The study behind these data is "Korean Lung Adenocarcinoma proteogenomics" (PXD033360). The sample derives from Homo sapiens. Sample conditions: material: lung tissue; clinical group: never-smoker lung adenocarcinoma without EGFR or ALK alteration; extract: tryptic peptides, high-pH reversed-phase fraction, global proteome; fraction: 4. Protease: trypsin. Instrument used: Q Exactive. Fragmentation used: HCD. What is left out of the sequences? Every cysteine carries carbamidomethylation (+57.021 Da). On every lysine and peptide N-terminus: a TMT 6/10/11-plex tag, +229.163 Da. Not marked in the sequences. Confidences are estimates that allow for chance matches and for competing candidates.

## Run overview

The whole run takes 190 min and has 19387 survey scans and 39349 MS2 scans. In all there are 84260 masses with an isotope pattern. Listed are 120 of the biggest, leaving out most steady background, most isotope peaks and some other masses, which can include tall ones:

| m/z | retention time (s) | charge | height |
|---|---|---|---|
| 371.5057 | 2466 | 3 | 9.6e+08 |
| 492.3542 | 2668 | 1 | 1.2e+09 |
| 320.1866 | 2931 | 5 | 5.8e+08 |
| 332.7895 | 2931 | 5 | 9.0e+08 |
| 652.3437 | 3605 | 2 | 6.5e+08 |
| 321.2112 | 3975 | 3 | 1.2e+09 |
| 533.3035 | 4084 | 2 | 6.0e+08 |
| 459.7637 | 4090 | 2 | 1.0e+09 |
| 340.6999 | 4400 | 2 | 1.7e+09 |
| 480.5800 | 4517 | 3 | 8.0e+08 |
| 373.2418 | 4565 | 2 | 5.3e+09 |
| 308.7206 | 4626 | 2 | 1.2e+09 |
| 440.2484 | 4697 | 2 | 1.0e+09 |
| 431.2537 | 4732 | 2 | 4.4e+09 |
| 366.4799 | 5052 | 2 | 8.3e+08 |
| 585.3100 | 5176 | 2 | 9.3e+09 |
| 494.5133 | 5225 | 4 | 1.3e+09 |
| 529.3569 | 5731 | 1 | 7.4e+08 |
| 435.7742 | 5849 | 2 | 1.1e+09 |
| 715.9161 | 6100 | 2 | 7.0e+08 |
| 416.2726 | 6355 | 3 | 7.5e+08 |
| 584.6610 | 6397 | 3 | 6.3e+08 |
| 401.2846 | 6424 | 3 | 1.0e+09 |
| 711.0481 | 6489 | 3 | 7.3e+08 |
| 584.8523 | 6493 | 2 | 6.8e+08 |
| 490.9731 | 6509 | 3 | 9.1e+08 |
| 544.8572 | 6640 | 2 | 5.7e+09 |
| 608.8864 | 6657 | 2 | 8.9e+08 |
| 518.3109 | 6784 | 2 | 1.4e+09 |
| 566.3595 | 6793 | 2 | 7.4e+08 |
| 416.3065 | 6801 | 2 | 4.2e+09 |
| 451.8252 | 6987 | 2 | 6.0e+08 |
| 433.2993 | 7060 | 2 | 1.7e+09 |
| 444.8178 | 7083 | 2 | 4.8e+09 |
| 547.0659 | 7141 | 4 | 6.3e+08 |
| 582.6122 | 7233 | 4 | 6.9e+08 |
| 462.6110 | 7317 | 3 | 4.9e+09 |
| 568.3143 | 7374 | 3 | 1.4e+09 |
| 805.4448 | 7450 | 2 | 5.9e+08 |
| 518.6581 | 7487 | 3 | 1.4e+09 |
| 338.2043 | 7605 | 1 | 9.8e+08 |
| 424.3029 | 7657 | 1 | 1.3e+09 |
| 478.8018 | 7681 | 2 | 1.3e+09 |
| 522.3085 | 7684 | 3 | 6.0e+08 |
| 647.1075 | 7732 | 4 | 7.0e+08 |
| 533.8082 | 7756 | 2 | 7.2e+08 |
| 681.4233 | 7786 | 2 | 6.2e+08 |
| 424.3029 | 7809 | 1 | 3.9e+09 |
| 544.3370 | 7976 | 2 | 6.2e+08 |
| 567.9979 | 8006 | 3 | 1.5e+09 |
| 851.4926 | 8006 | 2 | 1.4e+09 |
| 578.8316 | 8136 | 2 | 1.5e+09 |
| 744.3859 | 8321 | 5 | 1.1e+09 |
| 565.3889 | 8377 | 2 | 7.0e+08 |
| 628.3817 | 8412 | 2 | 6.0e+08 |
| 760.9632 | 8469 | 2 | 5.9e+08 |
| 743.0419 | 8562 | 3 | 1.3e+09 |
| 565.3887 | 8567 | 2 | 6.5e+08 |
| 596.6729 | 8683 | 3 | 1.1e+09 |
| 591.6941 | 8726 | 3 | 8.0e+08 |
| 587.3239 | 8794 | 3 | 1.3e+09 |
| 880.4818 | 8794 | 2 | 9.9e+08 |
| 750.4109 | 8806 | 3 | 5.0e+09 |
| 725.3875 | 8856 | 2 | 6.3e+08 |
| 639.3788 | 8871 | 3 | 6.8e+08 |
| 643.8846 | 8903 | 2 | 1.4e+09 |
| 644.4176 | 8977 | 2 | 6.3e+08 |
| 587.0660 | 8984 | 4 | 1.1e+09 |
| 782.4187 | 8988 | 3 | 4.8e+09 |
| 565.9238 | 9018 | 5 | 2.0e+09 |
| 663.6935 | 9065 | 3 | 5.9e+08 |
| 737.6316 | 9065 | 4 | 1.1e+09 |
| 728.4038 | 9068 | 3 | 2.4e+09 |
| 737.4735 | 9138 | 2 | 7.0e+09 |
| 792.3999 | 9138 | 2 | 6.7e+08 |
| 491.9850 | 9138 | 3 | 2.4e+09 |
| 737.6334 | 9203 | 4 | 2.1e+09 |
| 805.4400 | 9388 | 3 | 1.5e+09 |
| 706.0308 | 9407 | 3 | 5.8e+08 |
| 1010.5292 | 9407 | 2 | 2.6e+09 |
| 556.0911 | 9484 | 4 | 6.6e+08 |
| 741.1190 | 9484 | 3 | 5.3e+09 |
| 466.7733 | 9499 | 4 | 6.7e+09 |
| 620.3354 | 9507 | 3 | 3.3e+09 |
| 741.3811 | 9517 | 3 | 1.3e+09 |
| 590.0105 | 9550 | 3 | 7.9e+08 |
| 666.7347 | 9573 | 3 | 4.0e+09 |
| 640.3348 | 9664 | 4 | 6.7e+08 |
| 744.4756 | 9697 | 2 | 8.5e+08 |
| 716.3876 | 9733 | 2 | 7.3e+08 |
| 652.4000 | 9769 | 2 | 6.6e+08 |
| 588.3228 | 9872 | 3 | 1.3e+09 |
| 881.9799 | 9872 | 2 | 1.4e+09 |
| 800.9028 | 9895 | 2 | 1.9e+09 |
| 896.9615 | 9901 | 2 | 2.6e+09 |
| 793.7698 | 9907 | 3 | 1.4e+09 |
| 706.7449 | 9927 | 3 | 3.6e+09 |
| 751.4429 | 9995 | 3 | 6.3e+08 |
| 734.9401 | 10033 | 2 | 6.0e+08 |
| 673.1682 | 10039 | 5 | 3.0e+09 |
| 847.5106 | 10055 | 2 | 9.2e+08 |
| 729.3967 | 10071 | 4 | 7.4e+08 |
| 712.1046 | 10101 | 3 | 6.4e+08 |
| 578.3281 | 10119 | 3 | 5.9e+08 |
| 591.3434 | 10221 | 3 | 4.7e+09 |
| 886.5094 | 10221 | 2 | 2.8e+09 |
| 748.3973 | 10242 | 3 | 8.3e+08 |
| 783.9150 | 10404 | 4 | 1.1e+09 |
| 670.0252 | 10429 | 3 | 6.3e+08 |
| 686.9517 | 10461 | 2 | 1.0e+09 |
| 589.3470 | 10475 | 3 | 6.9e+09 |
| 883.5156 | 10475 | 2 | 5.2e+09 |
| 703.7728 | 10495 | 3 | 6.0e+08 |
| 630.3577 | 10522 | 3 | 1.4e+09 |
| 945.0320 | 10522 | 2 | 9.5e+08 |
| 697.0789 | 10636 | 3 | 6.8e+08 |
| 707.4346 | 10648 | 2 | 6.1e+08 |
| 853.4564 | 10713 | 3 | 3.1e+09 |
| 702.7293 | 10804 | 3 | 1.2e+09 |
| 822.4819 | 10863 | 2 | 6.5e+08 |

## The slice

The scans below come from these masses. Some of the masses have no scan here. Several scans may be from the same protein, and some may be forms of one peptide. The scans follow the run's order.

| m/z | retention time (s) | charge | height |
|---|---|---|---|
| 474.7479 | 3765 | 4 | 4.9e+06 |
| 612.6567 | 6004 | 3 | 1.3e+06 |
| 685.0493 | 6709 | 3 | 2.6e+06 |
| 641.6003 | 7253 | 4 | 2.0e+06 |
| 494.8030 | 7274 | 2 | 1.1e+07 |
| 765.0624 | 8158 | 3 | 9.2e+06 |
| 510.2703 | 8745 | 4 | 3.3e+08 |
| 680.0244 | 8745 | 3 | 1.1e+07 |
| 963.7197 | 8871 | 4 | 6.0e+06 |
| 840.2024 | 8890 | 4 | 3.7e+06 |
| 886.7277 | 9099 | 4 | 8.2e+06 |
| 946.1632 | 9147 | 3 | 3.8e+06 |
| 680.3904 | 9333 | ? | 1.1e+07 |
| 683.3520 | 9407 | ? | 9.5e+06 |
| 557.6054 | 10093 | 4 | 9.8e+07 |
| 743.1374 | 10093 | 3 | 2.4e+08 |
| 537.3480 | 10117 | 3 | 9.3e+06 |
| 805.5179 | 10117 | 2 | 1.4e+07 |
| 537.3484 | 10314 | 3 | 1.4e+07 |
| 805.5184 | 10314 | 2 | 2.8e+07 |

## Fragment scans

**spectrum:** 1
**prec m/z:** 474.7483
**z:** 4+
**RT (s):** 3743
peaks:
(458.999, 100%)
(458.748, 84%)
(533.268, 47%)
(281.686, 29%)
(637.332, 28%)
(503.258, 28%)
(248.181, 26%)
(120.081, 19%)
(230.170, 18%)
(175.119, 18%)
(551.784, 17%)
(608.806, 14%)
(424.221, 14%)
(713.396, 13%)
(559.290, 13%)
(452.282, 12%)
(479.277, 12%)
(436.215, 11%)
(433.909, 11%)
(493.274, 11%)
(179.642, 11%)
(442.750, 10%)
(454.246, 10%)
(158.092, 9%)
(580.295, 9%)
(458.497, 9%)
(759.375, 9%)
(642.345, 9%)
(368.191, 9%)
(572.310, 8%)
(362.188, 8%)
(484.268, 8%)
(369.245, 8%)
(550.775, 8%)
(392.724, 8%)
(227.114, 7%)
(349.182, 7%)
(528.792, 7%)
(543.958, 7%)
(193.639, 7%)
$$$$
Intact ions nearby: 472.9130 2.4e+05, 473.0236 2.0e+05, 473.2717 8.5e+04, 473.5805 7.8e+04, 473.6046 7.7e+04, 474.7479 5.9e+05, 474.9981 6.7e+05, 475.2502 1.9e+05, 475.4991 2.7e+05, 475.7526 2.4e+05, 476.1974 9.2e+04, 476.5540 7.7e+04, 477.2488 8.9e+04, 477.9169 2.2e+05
Best hit: RM[Oxidation]FGGPGTASRPSSSR - 99%
From: Vimentin (VIM, P08670)
Matched peaks: 458.999 precursor-CH4SO^4+ isotope | 458.748 precursor-CH4SO^4+ | 533.268 y5 | 503.258 y10^2+ | 120.081 immonium F | 230.170 cleaved tag | 175.119 y1 | 551.784 y11^2+ | 608.806 y13^2+ | 424.221 y8^2+ | 436.215 y4 | 158.092 y1-NH3 | 580.295 y12^2+ | 759.375 y7-NH3 | 368.191 y11^3+ | 349.182 y3 | 193.639 b1^2+

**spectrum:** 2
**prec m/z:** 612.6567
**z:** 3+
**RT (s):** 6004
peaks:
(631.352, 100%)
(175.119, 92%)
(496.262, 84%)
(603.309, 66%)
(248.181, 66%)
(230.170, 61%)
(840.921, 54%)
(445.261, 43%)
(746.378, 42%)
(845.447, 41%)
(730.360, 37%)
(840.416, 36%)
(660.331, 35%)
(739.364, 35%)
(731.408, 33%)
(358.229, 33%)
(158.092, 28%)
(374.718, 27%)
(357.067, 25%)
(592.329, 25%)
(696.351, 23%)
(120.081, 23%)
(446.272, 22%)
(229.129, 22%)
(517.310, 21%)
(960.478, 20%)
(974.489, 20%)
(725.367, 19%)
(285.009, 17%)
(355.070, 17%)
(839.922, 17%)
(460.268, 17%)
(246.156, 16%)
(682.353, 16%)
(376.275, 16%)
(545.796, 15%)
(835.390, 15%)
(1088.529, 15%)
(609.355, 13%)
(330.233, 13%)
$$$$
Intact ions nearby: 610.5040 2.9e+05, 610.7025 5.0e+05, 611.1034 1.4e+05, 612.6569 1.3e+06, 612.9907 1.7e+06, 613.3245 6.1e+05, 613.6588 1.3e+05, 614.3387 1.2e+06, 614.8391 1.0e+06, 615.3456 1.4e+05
Best hit: QSFRQDVDNASLAR - 99%
From: Vimentin (VIM, P08670)
Matched peaks: 631.352 y6 | 175.119 y1 | 496.262 b6^2+ | 603.309 b8^2+ | 230.170 cleaved tag | 445.261 b2 | 746.378 y7 | 845.447 y8 | 730.360 b11-H2O^2+ | 660.331 b9^2+ | 739.364 b11^2+ | 731.408 b4-NH3 | 358.229 b1 | 158.092 y1-NH3 | 374.718 b4^2+ | 592.329 b3 | 696.351 y12^2+ | 120.081 immonium F | 446.272 y4 | 229.129 y2-NH3 | 517.310 y5 | 960.478 y9 | 974.489 b6-NH3 | 246.156 y2 | 545.796 b7^2+ | 1088.529 y10 | 330.233 a1

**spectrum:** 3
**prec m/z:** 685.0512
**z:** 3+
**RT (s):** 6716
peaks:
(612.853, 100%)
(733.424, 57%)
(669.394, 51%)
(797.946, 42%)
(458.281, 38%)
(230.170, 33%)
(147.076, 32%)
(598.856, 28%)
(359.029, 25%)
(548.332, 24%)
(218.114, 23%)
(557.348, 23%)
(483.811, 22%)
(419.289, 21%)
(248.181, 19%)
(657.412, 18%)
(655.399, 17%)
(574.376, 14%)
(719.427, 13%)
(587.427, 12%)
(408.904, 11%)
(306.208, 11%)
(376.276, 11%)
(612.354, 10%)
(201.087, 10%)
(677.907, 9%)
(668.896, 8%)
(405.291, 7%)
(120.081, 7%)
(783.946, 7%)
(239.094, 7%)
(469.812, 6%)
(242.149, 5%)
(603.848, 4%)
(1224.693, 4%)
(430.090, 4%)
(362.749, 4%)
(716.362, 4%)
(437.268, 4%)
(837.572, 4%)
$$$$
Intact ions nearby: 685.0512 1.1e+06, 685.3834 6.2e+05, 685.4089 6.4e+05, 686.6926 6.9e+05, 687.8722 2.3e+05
Best hit: KLHEEEIQELQAQ - 99%
From: Vimentin (VIM, P08670)
Matched peaks: 612.853 b6^2+ | 733.424 b8^2+ | 669.394 b7^2+ | 797.946 b9^2+ | 230.170 cleaved tag | 147.076 y1 | 548.332 b5^2+ | 218.114 y2 | 483.811 b4^2+ | 419.289 b3^2+ | 587.427 b1 | 201.087 y2-NH3 | 242.149 int. IQ | 603.848 b6-H2O^2+ | 1224.693 b6 | 716.362 y6 | 837.572 b3

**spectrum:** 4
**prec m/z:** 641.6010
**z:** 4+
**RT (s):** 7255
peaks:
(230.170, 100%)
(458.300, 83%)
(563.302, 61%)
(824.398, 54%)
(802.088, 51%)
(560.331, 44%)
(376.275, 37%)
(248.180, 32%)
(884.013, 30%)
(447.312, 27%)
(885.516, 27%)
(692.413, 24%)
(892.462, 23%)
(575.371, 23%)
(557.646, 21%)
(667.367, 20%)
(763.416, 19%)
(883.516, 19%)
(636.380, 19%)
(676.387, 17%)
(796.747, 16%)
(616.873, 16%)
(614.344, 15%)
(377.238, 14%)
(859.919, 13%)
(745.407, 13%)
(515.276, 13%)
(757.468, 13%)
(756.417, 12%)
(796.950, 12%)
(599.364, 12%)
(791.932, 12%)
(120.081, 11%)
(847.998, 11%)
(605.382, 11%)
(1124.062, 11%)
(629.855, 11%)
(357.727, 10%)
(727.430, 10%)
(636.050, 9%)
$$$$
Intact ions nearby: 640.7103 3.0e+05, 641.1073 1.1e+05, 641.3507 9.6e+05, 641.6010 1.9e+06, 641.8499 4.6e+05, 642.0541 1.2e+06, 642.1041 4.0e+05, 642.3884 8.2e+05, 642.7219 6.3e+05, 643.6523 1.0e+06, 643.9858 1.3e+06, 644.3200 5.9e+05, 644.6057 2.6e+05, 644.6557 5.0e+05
Best hit: FADLSEAANRNNDALRQAK picked at isotope +1 - 99%
From: Vimentin (VIM, P08670)
Matched peaks: 230.170 cleaved tag | 458.300 y6^2+ | 563.302 b3 | 824.398 b13^2+ | 376.275 y1 | 447.312 y2 | 892.462 b6 | 575.371 y3 | 557.646 y13^3+ | 667.367 y16^3+ | 763.416 b5 | 676.387 b4 | 377.238 b1 | 859.919 b14^2+ | 745.407 b5-H2O | 756.417 y11-NH3^2+ | 791.932 y12-NH3^2+ | 120.081 immonium F | 629.855 y9^2+ | 357.727 y4-NH3^2+

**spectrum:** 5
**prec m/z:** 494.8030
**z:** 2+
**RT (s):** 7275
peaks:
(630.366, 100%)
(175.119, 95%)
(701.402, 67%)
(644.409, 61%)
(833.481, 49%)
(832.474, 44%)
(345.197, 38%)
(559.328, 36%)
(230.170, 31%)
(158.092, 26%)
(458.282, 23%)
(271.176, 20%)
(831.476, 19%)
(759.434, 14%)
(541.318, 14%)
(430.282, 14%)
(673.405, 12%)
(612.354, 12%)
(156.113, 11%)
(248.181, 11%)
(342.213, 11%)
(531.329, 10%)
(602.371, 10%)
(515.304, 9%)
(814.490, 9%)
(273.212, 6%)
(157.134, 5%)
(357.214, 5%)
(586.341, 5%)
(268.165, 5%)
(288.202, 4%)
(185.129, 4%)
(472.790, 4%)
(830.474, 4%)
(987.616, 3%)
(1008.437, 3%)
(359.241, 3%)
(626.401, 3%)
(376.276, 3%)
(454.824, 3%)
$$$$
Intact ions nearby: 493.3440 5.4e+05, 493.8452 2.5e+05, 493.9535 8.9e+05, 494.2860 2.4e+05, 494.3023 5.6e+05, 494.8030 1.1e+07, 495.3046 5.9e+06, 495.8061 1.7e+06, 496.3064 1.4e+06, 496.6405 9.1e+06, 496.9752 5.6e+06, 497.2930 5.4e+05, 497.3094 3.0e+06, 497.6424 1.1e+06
Best hit: DLTAALR - 99%
From: Vimentin (VIM, P08670) (or a close relative)
Matched peaks: 630.366 b4 | 175.119 y1 | 701.402 b5 | 644.409 y6 | 345.197 b1 | 559.328 b3 | 230.170 cleaved tag | 158.092 y1-NH3 | 458.282 b2 | 271.176 y2-NH3 | 541.318 b3-H2O | 673.405 a5 | 612.354 b4-H2O | 342.213 y3-NH3 | 531.329 y5 | 602.371 a4 | 814.490 b6 | 157.134 int. AL-CO | 357.214 int. LTAA | 288.202 y2 | 185.129 int. AL | 359.241 y3 | 626.401 y6-H2O

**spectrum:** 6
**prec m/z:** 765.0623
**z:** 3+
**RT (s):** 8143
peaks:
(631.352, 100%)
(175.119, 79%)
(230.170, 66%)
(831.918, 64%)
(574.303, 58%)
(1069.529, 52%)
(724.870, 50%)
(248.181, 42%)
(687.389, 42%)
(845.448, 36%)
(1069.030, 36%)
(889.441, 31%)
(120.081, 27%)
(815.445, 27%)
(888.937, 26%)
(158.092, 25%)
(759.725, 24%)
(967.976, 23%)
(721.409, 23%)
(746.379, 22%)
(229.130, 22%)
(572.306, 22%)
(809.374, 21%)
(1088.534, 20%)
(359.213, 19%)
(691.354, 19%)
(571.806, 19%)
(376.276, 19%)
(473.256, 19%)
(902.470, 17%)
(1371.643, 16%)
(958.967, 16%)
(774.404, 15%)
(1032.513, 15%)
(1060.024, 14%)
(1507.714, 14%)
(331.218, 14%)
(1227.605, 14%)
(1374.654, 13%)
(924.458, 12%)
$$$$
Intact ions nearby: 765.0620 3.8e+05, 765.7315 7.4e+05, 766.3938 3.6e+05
Against scan 2, this peptide measures about 457.22 Da heavier. Recurring here: scan 2's y1, y6, y7, y8 and y10. Moved by the same mass, divided by the ion's charge: that scan's b1 to 815.445 (b5 here), b2 to 902.470 (b6 here), b6^2+ to 724.870 (b10^2+ here), b7^2+ to 774.404 (b11^2+ here), b8^2+ to 831.918 (b12^2+ here).
Best hit: ENTLQSFRQDVDNASLAR - 99%
From: Vimentin (VIM, P08670)
Matched peaks: 631.352 y6 | 175.119 y1 | 230.170 cleaved tag | 831.918 b12^2+ | 574.303 b3 | 724.870 b10^2+ | 687.389 b4 | 845.448 y8 | 889.441 b13^2+ isotope | 120.081 immonium F | 815.445 b5 | 888.937 b13^2+ | 158.092 y1-NH3 | 967.976 b15^2+ | 746.379 y7 | 229.130 y2-NH3 | 1088.534 y10 | 359.213 b1 | 473.256 b2 | 902.470 b6 | 958.967 b15-H2O^2+ | 774.404 b11^2+ | 1032.513 b7-NH3 | 331.218 a1 | 1227.605 y11-NH3 | 924.458 b14^2+

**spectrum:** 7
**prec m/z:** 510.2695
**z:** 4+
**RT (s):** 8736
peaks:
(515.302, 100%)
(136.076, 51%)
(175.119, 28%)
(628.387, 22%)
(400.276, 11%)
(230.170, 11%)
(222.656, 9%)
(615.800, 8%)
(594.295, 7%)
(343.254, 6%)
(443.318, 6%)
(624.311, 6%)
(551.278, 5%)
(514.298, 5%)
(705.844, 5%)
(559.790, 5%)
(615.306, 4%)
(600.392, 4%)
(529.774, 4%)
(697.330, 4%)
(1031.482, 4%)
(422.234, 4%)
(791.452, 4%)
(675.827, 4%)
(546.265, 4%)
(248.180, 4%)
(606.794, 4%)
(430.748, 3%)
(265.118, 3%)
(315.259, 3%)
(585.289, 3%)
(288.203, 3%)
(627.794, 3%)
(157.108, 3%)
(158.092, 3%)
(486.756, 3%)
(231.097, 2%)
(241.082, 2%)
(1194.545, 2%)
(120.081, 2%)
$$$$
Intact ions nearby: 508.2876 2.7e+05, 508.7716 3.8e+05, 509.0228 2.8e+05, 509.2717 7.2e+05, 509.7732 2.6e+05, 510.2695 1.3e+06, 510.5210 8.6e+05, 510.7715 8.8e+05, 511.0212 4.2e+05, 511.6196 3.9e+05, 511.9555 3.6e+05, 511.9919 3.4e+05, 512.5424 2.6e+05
Best hit: LGDLYEEEMRELRR - 99%
From: Vimentin (VIM, P08670)
Matched peaks: 515.302 b3 | 136.076 immonium Y | 175.119 y1 | 628.387 b4 | 400.276 b2 | 230.170 cleaved tag | 222.656 y3^2+ | 615.800 y9-NH3^2+ | 343.254 b1 | 624.311 y9^2+ | 551.278 y8-NH3^2+ | 705.844 y10^2+ | 559.790 y8^2+ | 615.306 y9-H2O^2+ | 600.392 a4 | 697.330 y10-NH3^2+ | 422.234 y6-NH3^2+ | 791.452 b5 | 430.748 y6^2+ | 315.259 a1 | 157.108 y1-H2O | 158.092 y1-NH3 | 486.756 y7-NH3^2+

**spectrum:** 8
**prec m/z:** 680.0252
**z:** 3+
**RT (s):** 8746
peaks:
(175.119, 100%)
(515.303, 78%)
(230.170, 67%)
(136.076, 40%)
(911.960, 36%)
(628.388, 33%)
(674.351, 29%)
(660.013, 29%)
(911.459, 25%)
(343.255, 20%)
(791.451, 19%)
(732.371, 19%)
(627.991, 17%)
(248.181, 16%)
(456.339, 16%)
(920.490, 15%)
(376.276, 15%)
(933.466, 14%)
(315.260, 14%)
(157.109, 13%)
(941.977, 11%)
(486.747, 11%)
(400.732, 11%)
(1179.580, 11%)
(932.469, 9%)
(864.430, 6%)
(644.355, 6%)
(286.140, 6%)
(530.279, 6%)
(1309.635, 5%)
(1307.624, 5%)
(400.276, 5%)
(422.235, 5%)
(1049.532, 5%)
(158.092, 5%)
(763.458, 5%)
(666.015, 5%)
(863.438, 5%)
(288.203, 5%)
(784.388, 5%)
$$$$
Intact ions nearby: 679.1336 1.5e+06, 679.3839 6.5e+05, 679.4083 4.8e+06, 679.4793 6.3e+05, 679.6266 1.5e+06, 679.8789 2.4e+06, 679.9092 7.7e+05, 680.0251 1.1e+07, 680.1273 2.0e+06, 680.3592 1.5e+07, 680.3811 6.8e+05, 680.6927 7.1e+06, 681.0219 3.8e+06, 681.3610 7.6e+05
Same neutral mass as scan 7, in a different charge state and at about the same time. Recurring here: that scan's b1, b2, b3, b4, b5 and y1.
Best hit: LGDLYEEEMRELRR - 99%
From: Vimentin (VIM, P08670)
Matched peaks: 175.119 y1 | 515.303 b3 | 230.170 cleaved tag | 136.076 immonium Y | 628.388 b4 | 674.351 precursor-NH3^3+ | 343.255 b1 | 791.451 b5 | 920.490 b6 | 315.260 a1 | 157.109 y1-H2O | 932.469 b13^2+ | 286.140 int. GDL | 530.279 int. MREL | 400.276 b2 | 422.235 y6-NH3^2+ | 1049.532 b7 | 158.092 y1-NH3 | 763.458 a5

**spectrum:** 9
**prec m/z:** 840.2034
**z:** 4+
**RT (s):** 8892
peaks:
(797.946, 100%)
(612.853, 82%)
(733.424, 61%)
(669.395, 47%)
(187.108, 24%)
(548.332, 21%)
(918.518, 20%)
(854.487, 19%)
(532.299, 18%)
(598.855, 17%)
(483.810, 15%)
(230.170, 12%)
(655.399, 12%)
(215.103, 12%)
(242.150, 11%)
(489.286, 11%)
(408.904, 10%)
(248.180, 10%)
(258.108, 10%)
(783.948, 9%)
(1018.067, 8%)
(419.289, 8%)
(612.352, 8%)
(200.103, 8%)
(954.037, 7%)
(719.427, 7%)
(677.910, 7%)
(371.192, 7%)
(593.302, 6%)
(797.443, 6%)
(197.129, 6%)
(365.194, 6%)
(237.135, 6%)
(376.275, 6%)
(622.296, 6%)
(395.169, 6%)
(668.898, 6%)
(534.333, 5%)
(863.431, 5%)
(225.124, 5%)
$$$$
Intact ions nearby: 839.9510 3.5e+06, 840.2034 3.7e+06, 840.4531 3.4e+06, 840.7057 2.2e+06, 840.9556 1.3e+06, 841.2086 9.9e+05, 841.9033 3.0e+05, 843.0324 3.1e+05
Relative to scan 3, the neutral mass is about 1304.65 Da heavier. The peaks in common include that scan's b3^2+, b4^2+, b5^2+, b6^2+, b7^2+, b8^2+ and b9^2+.
Best hit: KLHEEEIQELQAQIQEQHVQIDVD - 90%
From: Vimentin (VIM, P08670)
Matched peaks: 797.946 b9^2+ | 612.853 b6^2+ | 733.424 b8^2+ | 669.395 b7^2+ | 548.332 b5^2+ | 918.518 b11^2+ | 854.487 b10^2+ | 532.299 b9^3+ | 483.810 b4^2+ | 230.170 cleaved tag | 215.103 y2-H2O | 242.150 int. IQ | 489.286 b8^3+ | 408.904 b6^3+ | 258.108 int. QE | 1018.067 b13^2+ | 419.289 b3^2+ | 200.103 int. QA | 954.037 b12^2+ | 371.192 int. EIQ | 365.194 int. QHV | 237.135 int. HV | 395.169 int. EQH

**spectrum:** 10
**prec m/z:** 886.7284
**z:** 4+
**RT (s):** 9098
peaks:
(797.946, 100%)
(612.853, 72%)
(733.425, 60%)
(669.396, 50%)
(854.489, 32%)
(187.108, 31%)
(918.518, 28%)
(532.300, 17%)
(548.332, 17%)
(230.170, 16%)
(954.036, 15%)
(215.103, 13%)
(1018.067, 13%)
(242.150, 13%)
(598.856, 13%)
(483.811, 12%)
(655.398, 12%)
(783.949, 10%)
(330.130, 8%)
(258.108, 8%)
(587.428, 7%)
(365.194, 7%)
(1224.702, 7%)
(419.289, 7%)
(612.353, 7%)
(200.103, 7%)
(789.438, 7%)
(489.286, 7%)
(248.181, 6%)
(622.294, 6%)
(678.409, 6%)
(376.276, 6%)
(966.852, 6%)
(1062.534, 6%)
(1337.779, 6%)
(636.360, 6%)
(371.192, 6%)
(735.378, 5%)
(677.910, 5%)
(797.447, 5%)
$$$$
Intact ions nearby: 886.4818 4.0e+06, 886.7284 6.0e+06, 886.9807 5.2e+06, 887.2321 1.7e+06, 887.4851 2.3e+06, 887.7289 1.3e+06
Relative to scan 9, the neutral mass is about 186.10 Da heavier. Recurring here: that scan's b8^2+, b8^3+, b9^2+, b9^3+, b10^2+, b11^2+, b12^2+ and b13^2+.
Best hit: KLHEEEIQELQAQIQEQHVQIDVDVS - 90%
From: Vimentin (VIM, P08670)
Matched peaks: 797.946 b9^2+ | 612.853 b6^2+ | 733.425 b8^2+ | 669.396 b7^2+ | 854.489 b10^2+ | 187.108 y2-H2O | 918.518 b11^2+ | 532.300 b9^3+ | 548.332 b5^2+ | 230.170 cleaved tag | 954.036 b12^2+ | 215.103 int. DV | 1018.067 b13^2+ | 242.150 int. IQ | 483.811 b4^2+ | 330.130 int. DVD | 258.108 int. QE | 587.428 b1 | 365.194 int. QHV | 1224.702 b6 | 419.289 b3^2+ | 200.103 int. QA | 789.438 b9-NH3^2+ | 489.286 b8^3+ | 1337.779 b7 | 636.360 b12^3+ | 371.192 int. EIQ

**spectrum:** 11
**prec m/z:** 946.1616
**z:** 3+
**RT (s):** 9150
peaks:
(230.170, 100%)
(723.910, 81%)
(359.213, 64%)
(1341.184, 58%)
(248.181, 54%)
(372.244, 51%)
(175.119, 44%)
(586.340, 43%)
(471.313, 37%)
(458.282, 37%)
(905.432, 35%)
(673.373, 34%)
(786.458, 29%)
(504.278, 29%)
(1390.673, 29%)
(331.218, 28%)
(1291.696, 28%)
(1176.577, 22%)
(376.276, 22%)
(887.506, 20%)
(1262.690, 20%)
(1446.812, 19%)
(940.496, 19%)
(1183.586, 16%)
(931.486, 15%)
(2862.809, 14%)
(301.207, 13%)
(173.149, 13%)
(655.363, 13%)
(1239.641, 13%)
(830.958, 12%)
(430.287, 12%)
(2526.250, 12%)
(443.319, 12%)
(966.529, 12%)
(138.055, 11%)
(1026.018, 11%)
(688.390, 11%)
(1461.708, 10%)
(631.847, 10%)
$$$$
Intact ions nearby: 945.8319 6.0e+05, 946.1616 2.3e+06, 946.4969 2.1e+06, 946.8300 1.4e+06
Best hit: Q[Deamidated]VQSLTCEVDALKGTNESLER - 99%
From: Vimentin (VIM, P08670)
Matched peaks: 230.170 cleaved tag | 723.910 y11^2+ | 359.213 b1 | 175.119 y1 | 586.340 b3 | 458.282 b2 | 905.432 y8 | 673.373 b4 | 786.458 b5 | 504.278 y4 | 1390.673 b10 | 331.218 a1 | 1176.577 b8 | 887.506 b6 | 1262.690 y9 | 1446.812 y11 | 940.496 precursor-NH3^3+ | 655.363 b4-H2O | 1239.641 y20^2+ | 830.958 y13^2+ | 430.287 a2 | 966.529 b13^2+ | 1026.018 y16^2+ | 688.390 y10^2+ | 1461.708 b11 | 631.847 y9^2+

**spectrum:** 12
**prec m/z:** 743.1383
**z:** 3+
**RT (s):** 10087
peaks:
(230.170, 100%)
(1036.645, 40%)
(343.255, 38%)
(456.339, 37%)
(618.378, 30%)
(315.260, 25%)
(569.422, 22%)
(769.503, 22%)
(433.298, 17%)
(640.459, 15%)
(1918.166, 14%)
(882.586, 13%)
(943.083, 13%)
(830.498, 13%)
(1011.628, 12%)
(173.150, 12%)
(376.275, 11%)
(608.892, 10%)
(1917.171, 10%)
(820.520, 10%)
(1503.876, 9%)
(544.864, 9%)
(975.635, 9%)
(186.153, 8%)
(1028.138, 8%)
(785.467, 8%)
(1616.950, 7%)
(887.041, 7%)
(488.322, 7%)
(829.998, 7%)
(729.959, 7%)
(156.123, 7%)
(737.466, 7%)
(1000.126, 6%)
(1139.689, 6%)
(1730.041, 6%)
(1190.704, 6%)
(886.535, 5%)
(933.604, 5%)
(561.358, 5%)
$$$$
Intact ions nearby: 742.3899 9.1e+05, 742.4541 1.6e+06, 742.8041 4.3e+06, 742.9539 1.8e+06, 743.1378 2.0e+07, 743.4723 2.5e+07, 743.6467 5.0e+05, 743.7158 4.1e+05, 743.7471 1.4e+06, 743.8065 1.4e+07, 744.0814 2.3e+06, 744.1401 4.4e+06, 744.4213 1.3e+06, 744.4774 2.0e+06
Best hit: ILLAELEQLKGQGK - 99%
From: Vimentin (VIM, P08670)
Matched peaks: 230.170 cleaved tag | 343.255 b1 | 456.339 b2 | 618.378 y4 | 315.260 a1 | 569.422 b3 | 769.503 b5 | 433.298 y2 | 640.459 b4 | 882.586 b6 | 943.083 y13^2+ | 830.498 y11^2+ isotope | 1011.628 b7 | 376.275 y1 | 608.892 y7^2+ | 544.864 y6^2+ | 975.635 y5 | 785.467 y10-H2O^2+ | 887.041 y12^2+ isotope | 488.322 y5^2+ | 829.998 y11^2+ | 729.959 y9^2+ | 737.466 precursor-NH3^3+ | 1139.689 b8 | 886.535 y12^2+ | 561.358 y3

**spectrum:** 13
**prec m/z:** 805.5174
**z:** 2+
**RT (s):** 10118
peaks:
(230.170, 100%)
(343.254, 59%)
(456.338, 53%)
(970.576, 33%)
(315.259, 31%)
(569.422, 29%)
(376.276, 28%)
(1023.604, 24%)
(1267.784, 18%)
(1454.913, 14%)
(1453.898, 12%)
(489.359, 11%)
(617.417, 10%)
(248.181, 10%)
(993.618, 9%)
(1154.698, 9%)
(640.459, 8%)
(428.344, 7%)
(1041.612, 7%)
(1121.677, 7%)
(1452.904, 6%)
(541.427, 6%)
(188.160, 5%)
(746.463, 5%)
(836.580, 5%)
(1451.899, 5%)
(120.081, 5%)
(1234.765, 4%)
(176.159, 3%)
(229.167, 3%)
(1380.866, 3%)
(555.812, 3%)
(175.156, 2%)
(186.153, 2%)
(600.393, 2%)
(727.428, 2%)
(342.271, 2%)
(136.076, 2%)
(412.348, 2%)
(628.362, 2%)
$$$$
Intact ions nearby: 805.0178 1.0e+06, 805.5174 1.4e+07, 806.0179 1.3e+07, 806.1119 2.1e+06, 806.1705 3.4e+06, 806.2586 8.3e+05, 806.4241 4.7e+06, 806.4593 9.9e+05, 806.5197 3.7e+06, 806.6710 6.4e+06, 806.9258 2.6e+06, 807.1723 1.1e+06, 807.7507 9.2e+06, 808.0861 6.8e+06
Relative to scan 12, the neutral mass is about 617.37 Da lighter. The peaks in common include that scan's b1, b2, b3, b4 and y1.
Best hit: ILLAE[Dehydrated]LEQLK - 85%
From: Vimentin (VIM, P08670)
Matched peaks: 230.170 cleaved tag | 343.254 b1 | 456.338 b2 | 970.576 y6 | 315.259 a1 | 569.422 b3 | 376.276 y1 | 1023.604 y7-H2O | 1267.784 y9 | 489.359 y2 | 617.417 y3 | 993.618 b7 | 1154.698 y8 | 640.459 b4 | 428.344 a2 | 1041.612 y7 | 1121.677 b8 | 541.427 a3 | 746.463 y4 | 1234.765 b9 | 600.393 y3-NH3

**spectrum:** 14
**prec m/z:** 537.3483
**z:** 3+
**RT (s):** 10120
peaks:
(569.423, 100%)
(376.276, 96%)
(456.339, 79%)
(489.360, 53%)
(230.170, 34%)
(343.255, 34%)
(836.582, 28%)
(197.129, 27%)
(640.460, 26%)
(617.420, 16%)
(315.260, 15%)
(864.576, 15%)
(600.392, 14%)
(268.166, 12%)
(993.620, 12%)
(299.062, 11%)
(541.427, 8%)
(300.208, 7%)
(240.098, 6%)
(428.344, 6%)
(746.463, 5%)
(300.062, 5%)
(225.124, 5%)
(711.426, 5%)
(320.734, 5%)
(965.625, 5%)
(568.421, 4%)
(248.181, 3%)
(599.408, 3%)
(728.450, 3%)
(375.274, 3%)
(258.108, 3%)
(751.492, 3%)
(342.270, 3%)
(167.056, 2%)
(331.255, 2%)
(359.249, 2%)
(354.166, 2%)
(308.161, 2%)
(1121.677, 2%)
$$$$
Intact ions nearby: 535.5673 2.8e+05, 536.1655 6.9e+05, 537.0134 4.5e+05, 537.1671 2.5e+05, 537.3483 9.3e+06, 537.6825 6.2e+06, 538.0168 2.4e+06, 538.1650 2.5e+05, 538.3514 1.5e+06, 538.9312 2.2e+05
The same neutral mass as scan 13, at another charge and at about the same time. Recurring here: scan 13's b3, b4, b7, b8, y1, y2, y3 and y4.
Best hit: ILLAE[Dehydrated]LEQLK - 90%
From: Vimentin (VIM, P08670)
Matched peaks: 569.423 b3 | 376.276 y1 | 456.339 b2 | 489.360 y2 | 230.170 cleaved tag | 343.255 b1 | 836.582 a6 | 197.129 int. E[Dehydrated]L-CO | 640.460 b4 | 617.420 y3 | 315.260 a1 | 864.576 b6 | 600.392 y3-NH3 | 993.620 b7 | 541.427 a3 | 240.098 int. EQ-H2O | 428.344 a2 | 746.463 y4 | 225.124 int. E[Dehydrated]L | 965.625 a7 | 599.408 y3-H2O | 728.450 y4-H2O | 258.108 int. EQ | 751.492 b5 | 359.249 y1-NH3 | 354.166 int. E[Dehydrated]LE | 1121.677 b8

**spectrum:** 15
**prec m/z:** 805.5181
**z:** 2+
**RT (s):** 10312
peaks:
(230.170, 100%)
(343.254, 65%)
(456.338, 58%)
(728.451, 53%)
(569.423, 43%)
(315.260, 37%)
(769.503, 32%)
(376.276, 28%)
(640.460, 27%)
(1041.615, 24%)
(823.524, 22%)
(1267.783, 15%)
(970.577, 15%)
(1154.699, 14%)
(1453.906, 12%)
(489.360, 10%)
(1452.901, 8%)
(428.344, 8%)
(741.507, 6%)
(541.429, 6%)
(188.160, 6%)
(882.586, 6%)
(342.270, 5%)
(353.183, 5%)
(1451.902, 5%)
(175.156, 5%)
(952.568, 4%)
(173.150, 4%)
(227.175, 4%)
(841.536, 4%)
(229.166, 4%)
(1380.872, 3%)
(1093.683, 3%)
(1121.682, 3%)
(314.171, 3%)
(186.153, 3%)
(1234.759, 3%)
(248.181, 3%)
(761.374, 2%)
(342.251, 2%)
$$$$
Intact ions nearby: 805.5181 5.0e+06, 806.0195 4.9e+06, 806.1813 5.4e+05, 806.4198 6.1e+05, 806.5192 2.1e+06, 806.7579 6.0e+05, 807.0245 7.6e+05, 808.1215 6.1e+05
The same precursor as scan 13, but 3 min later. A modification may sit on another residue here, which would move the fragments between the two sites. Shared peaks include that scan's b8, b9, y1, y2, y6, y7, y8 and y9.
Best hit: ILLAELE[Dehydrated]QLK - 90%
From: Vimentin (VIM, P08670)
Matched peaks: 230.170 cleaved tag | 343.254 b1 | 456.338 b2 | 728.451 y4 | 569.423 b3 | 315.260 a1 | 769.503 b5 | 376.276 y1 | 640.460 b4 | 1041.615 y7 | 823.524 y5-H2O | 1267.783 y9 | 970.577 y6 | 1154.699 y8 | 489.360 y2 | 428.344 a2 | 741.507 a5 | 541.429 a3 | 882.586 b6 | 353.183 int. LE[Dehydrated]Q | 952.568 y6-H2O | 227.175 int. LL | 841.536 y5 | 1093.683 a8 | 1121.682 b8 | 314.171 int. LAE | 1234.759 b9

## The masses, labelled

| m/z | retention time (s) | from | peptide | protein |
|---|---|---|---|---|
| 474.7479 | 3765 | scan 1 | RM[Oxidation]FGGPGTASRPSSSR | VIM |
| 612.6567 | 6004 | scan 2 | QSFRQDVDNASLAR | VIM |
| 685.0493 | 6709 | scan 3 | KLHEEEIQELQAQ | VIM |
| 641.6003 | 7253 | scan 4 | FADLSEAANRNNDALRQAK picked at isotope +1 | VIM |
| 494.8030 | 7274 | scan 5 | DLTAALR | VIM (or a close relative) |
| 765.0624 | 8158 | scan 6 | ENTLQSFRQDVDNASLAR | VIM |
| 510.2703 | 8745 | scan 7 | LGDLYEEEMRELRR | VIM |
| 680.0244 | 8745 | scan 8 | LGDLYEEEMRELRR | VIM |
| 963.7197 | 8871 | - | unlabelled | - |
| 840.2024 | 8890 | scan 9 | KLHEEEIQELQAQIQEQHVQIDVD | VIM |
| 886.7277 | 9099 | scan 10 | KLHEEEIQELQAQIQEQHVQIDVDVS | VIM |
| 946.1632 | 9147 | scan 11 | Q[Deamidated]VQSLTCEVDALKGTNESLER | VIM |
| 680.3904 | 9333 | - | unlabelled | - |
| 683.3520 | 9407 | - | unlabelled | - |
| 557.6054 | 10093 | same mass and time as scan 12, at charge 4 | ILLAELEQLKGQGK | VIM |
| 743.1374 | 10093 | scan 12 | ILLAELEQLKGQGK | VIM |
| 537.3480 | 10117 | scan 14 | ILLAE[Dehydrated]LEQLK | VIM |
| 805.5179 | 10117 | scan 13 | ILLAE[Dehydrated]LEQLK | VIM |
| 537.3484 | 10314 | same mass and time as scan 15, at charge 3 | ILLAELE[Dehydrated]QLK | VIM |
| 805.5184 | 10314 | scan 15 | ILLAELE[Dehydrated]QLK | VIM |

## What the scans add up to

- Scans 1, 2, 3, 4, 5, 6, 7, 8, 9, 10, 11, 12, 13, 14 and 15: 12 peptides of Vimentin (VIM, P08670). These scans cover residues 13-28, 130-143, 146-159, 200-217, 236-261, 264-270, 295-313 and 322-342 of its 466 residues. 1 of the peptides could also come from a close relative.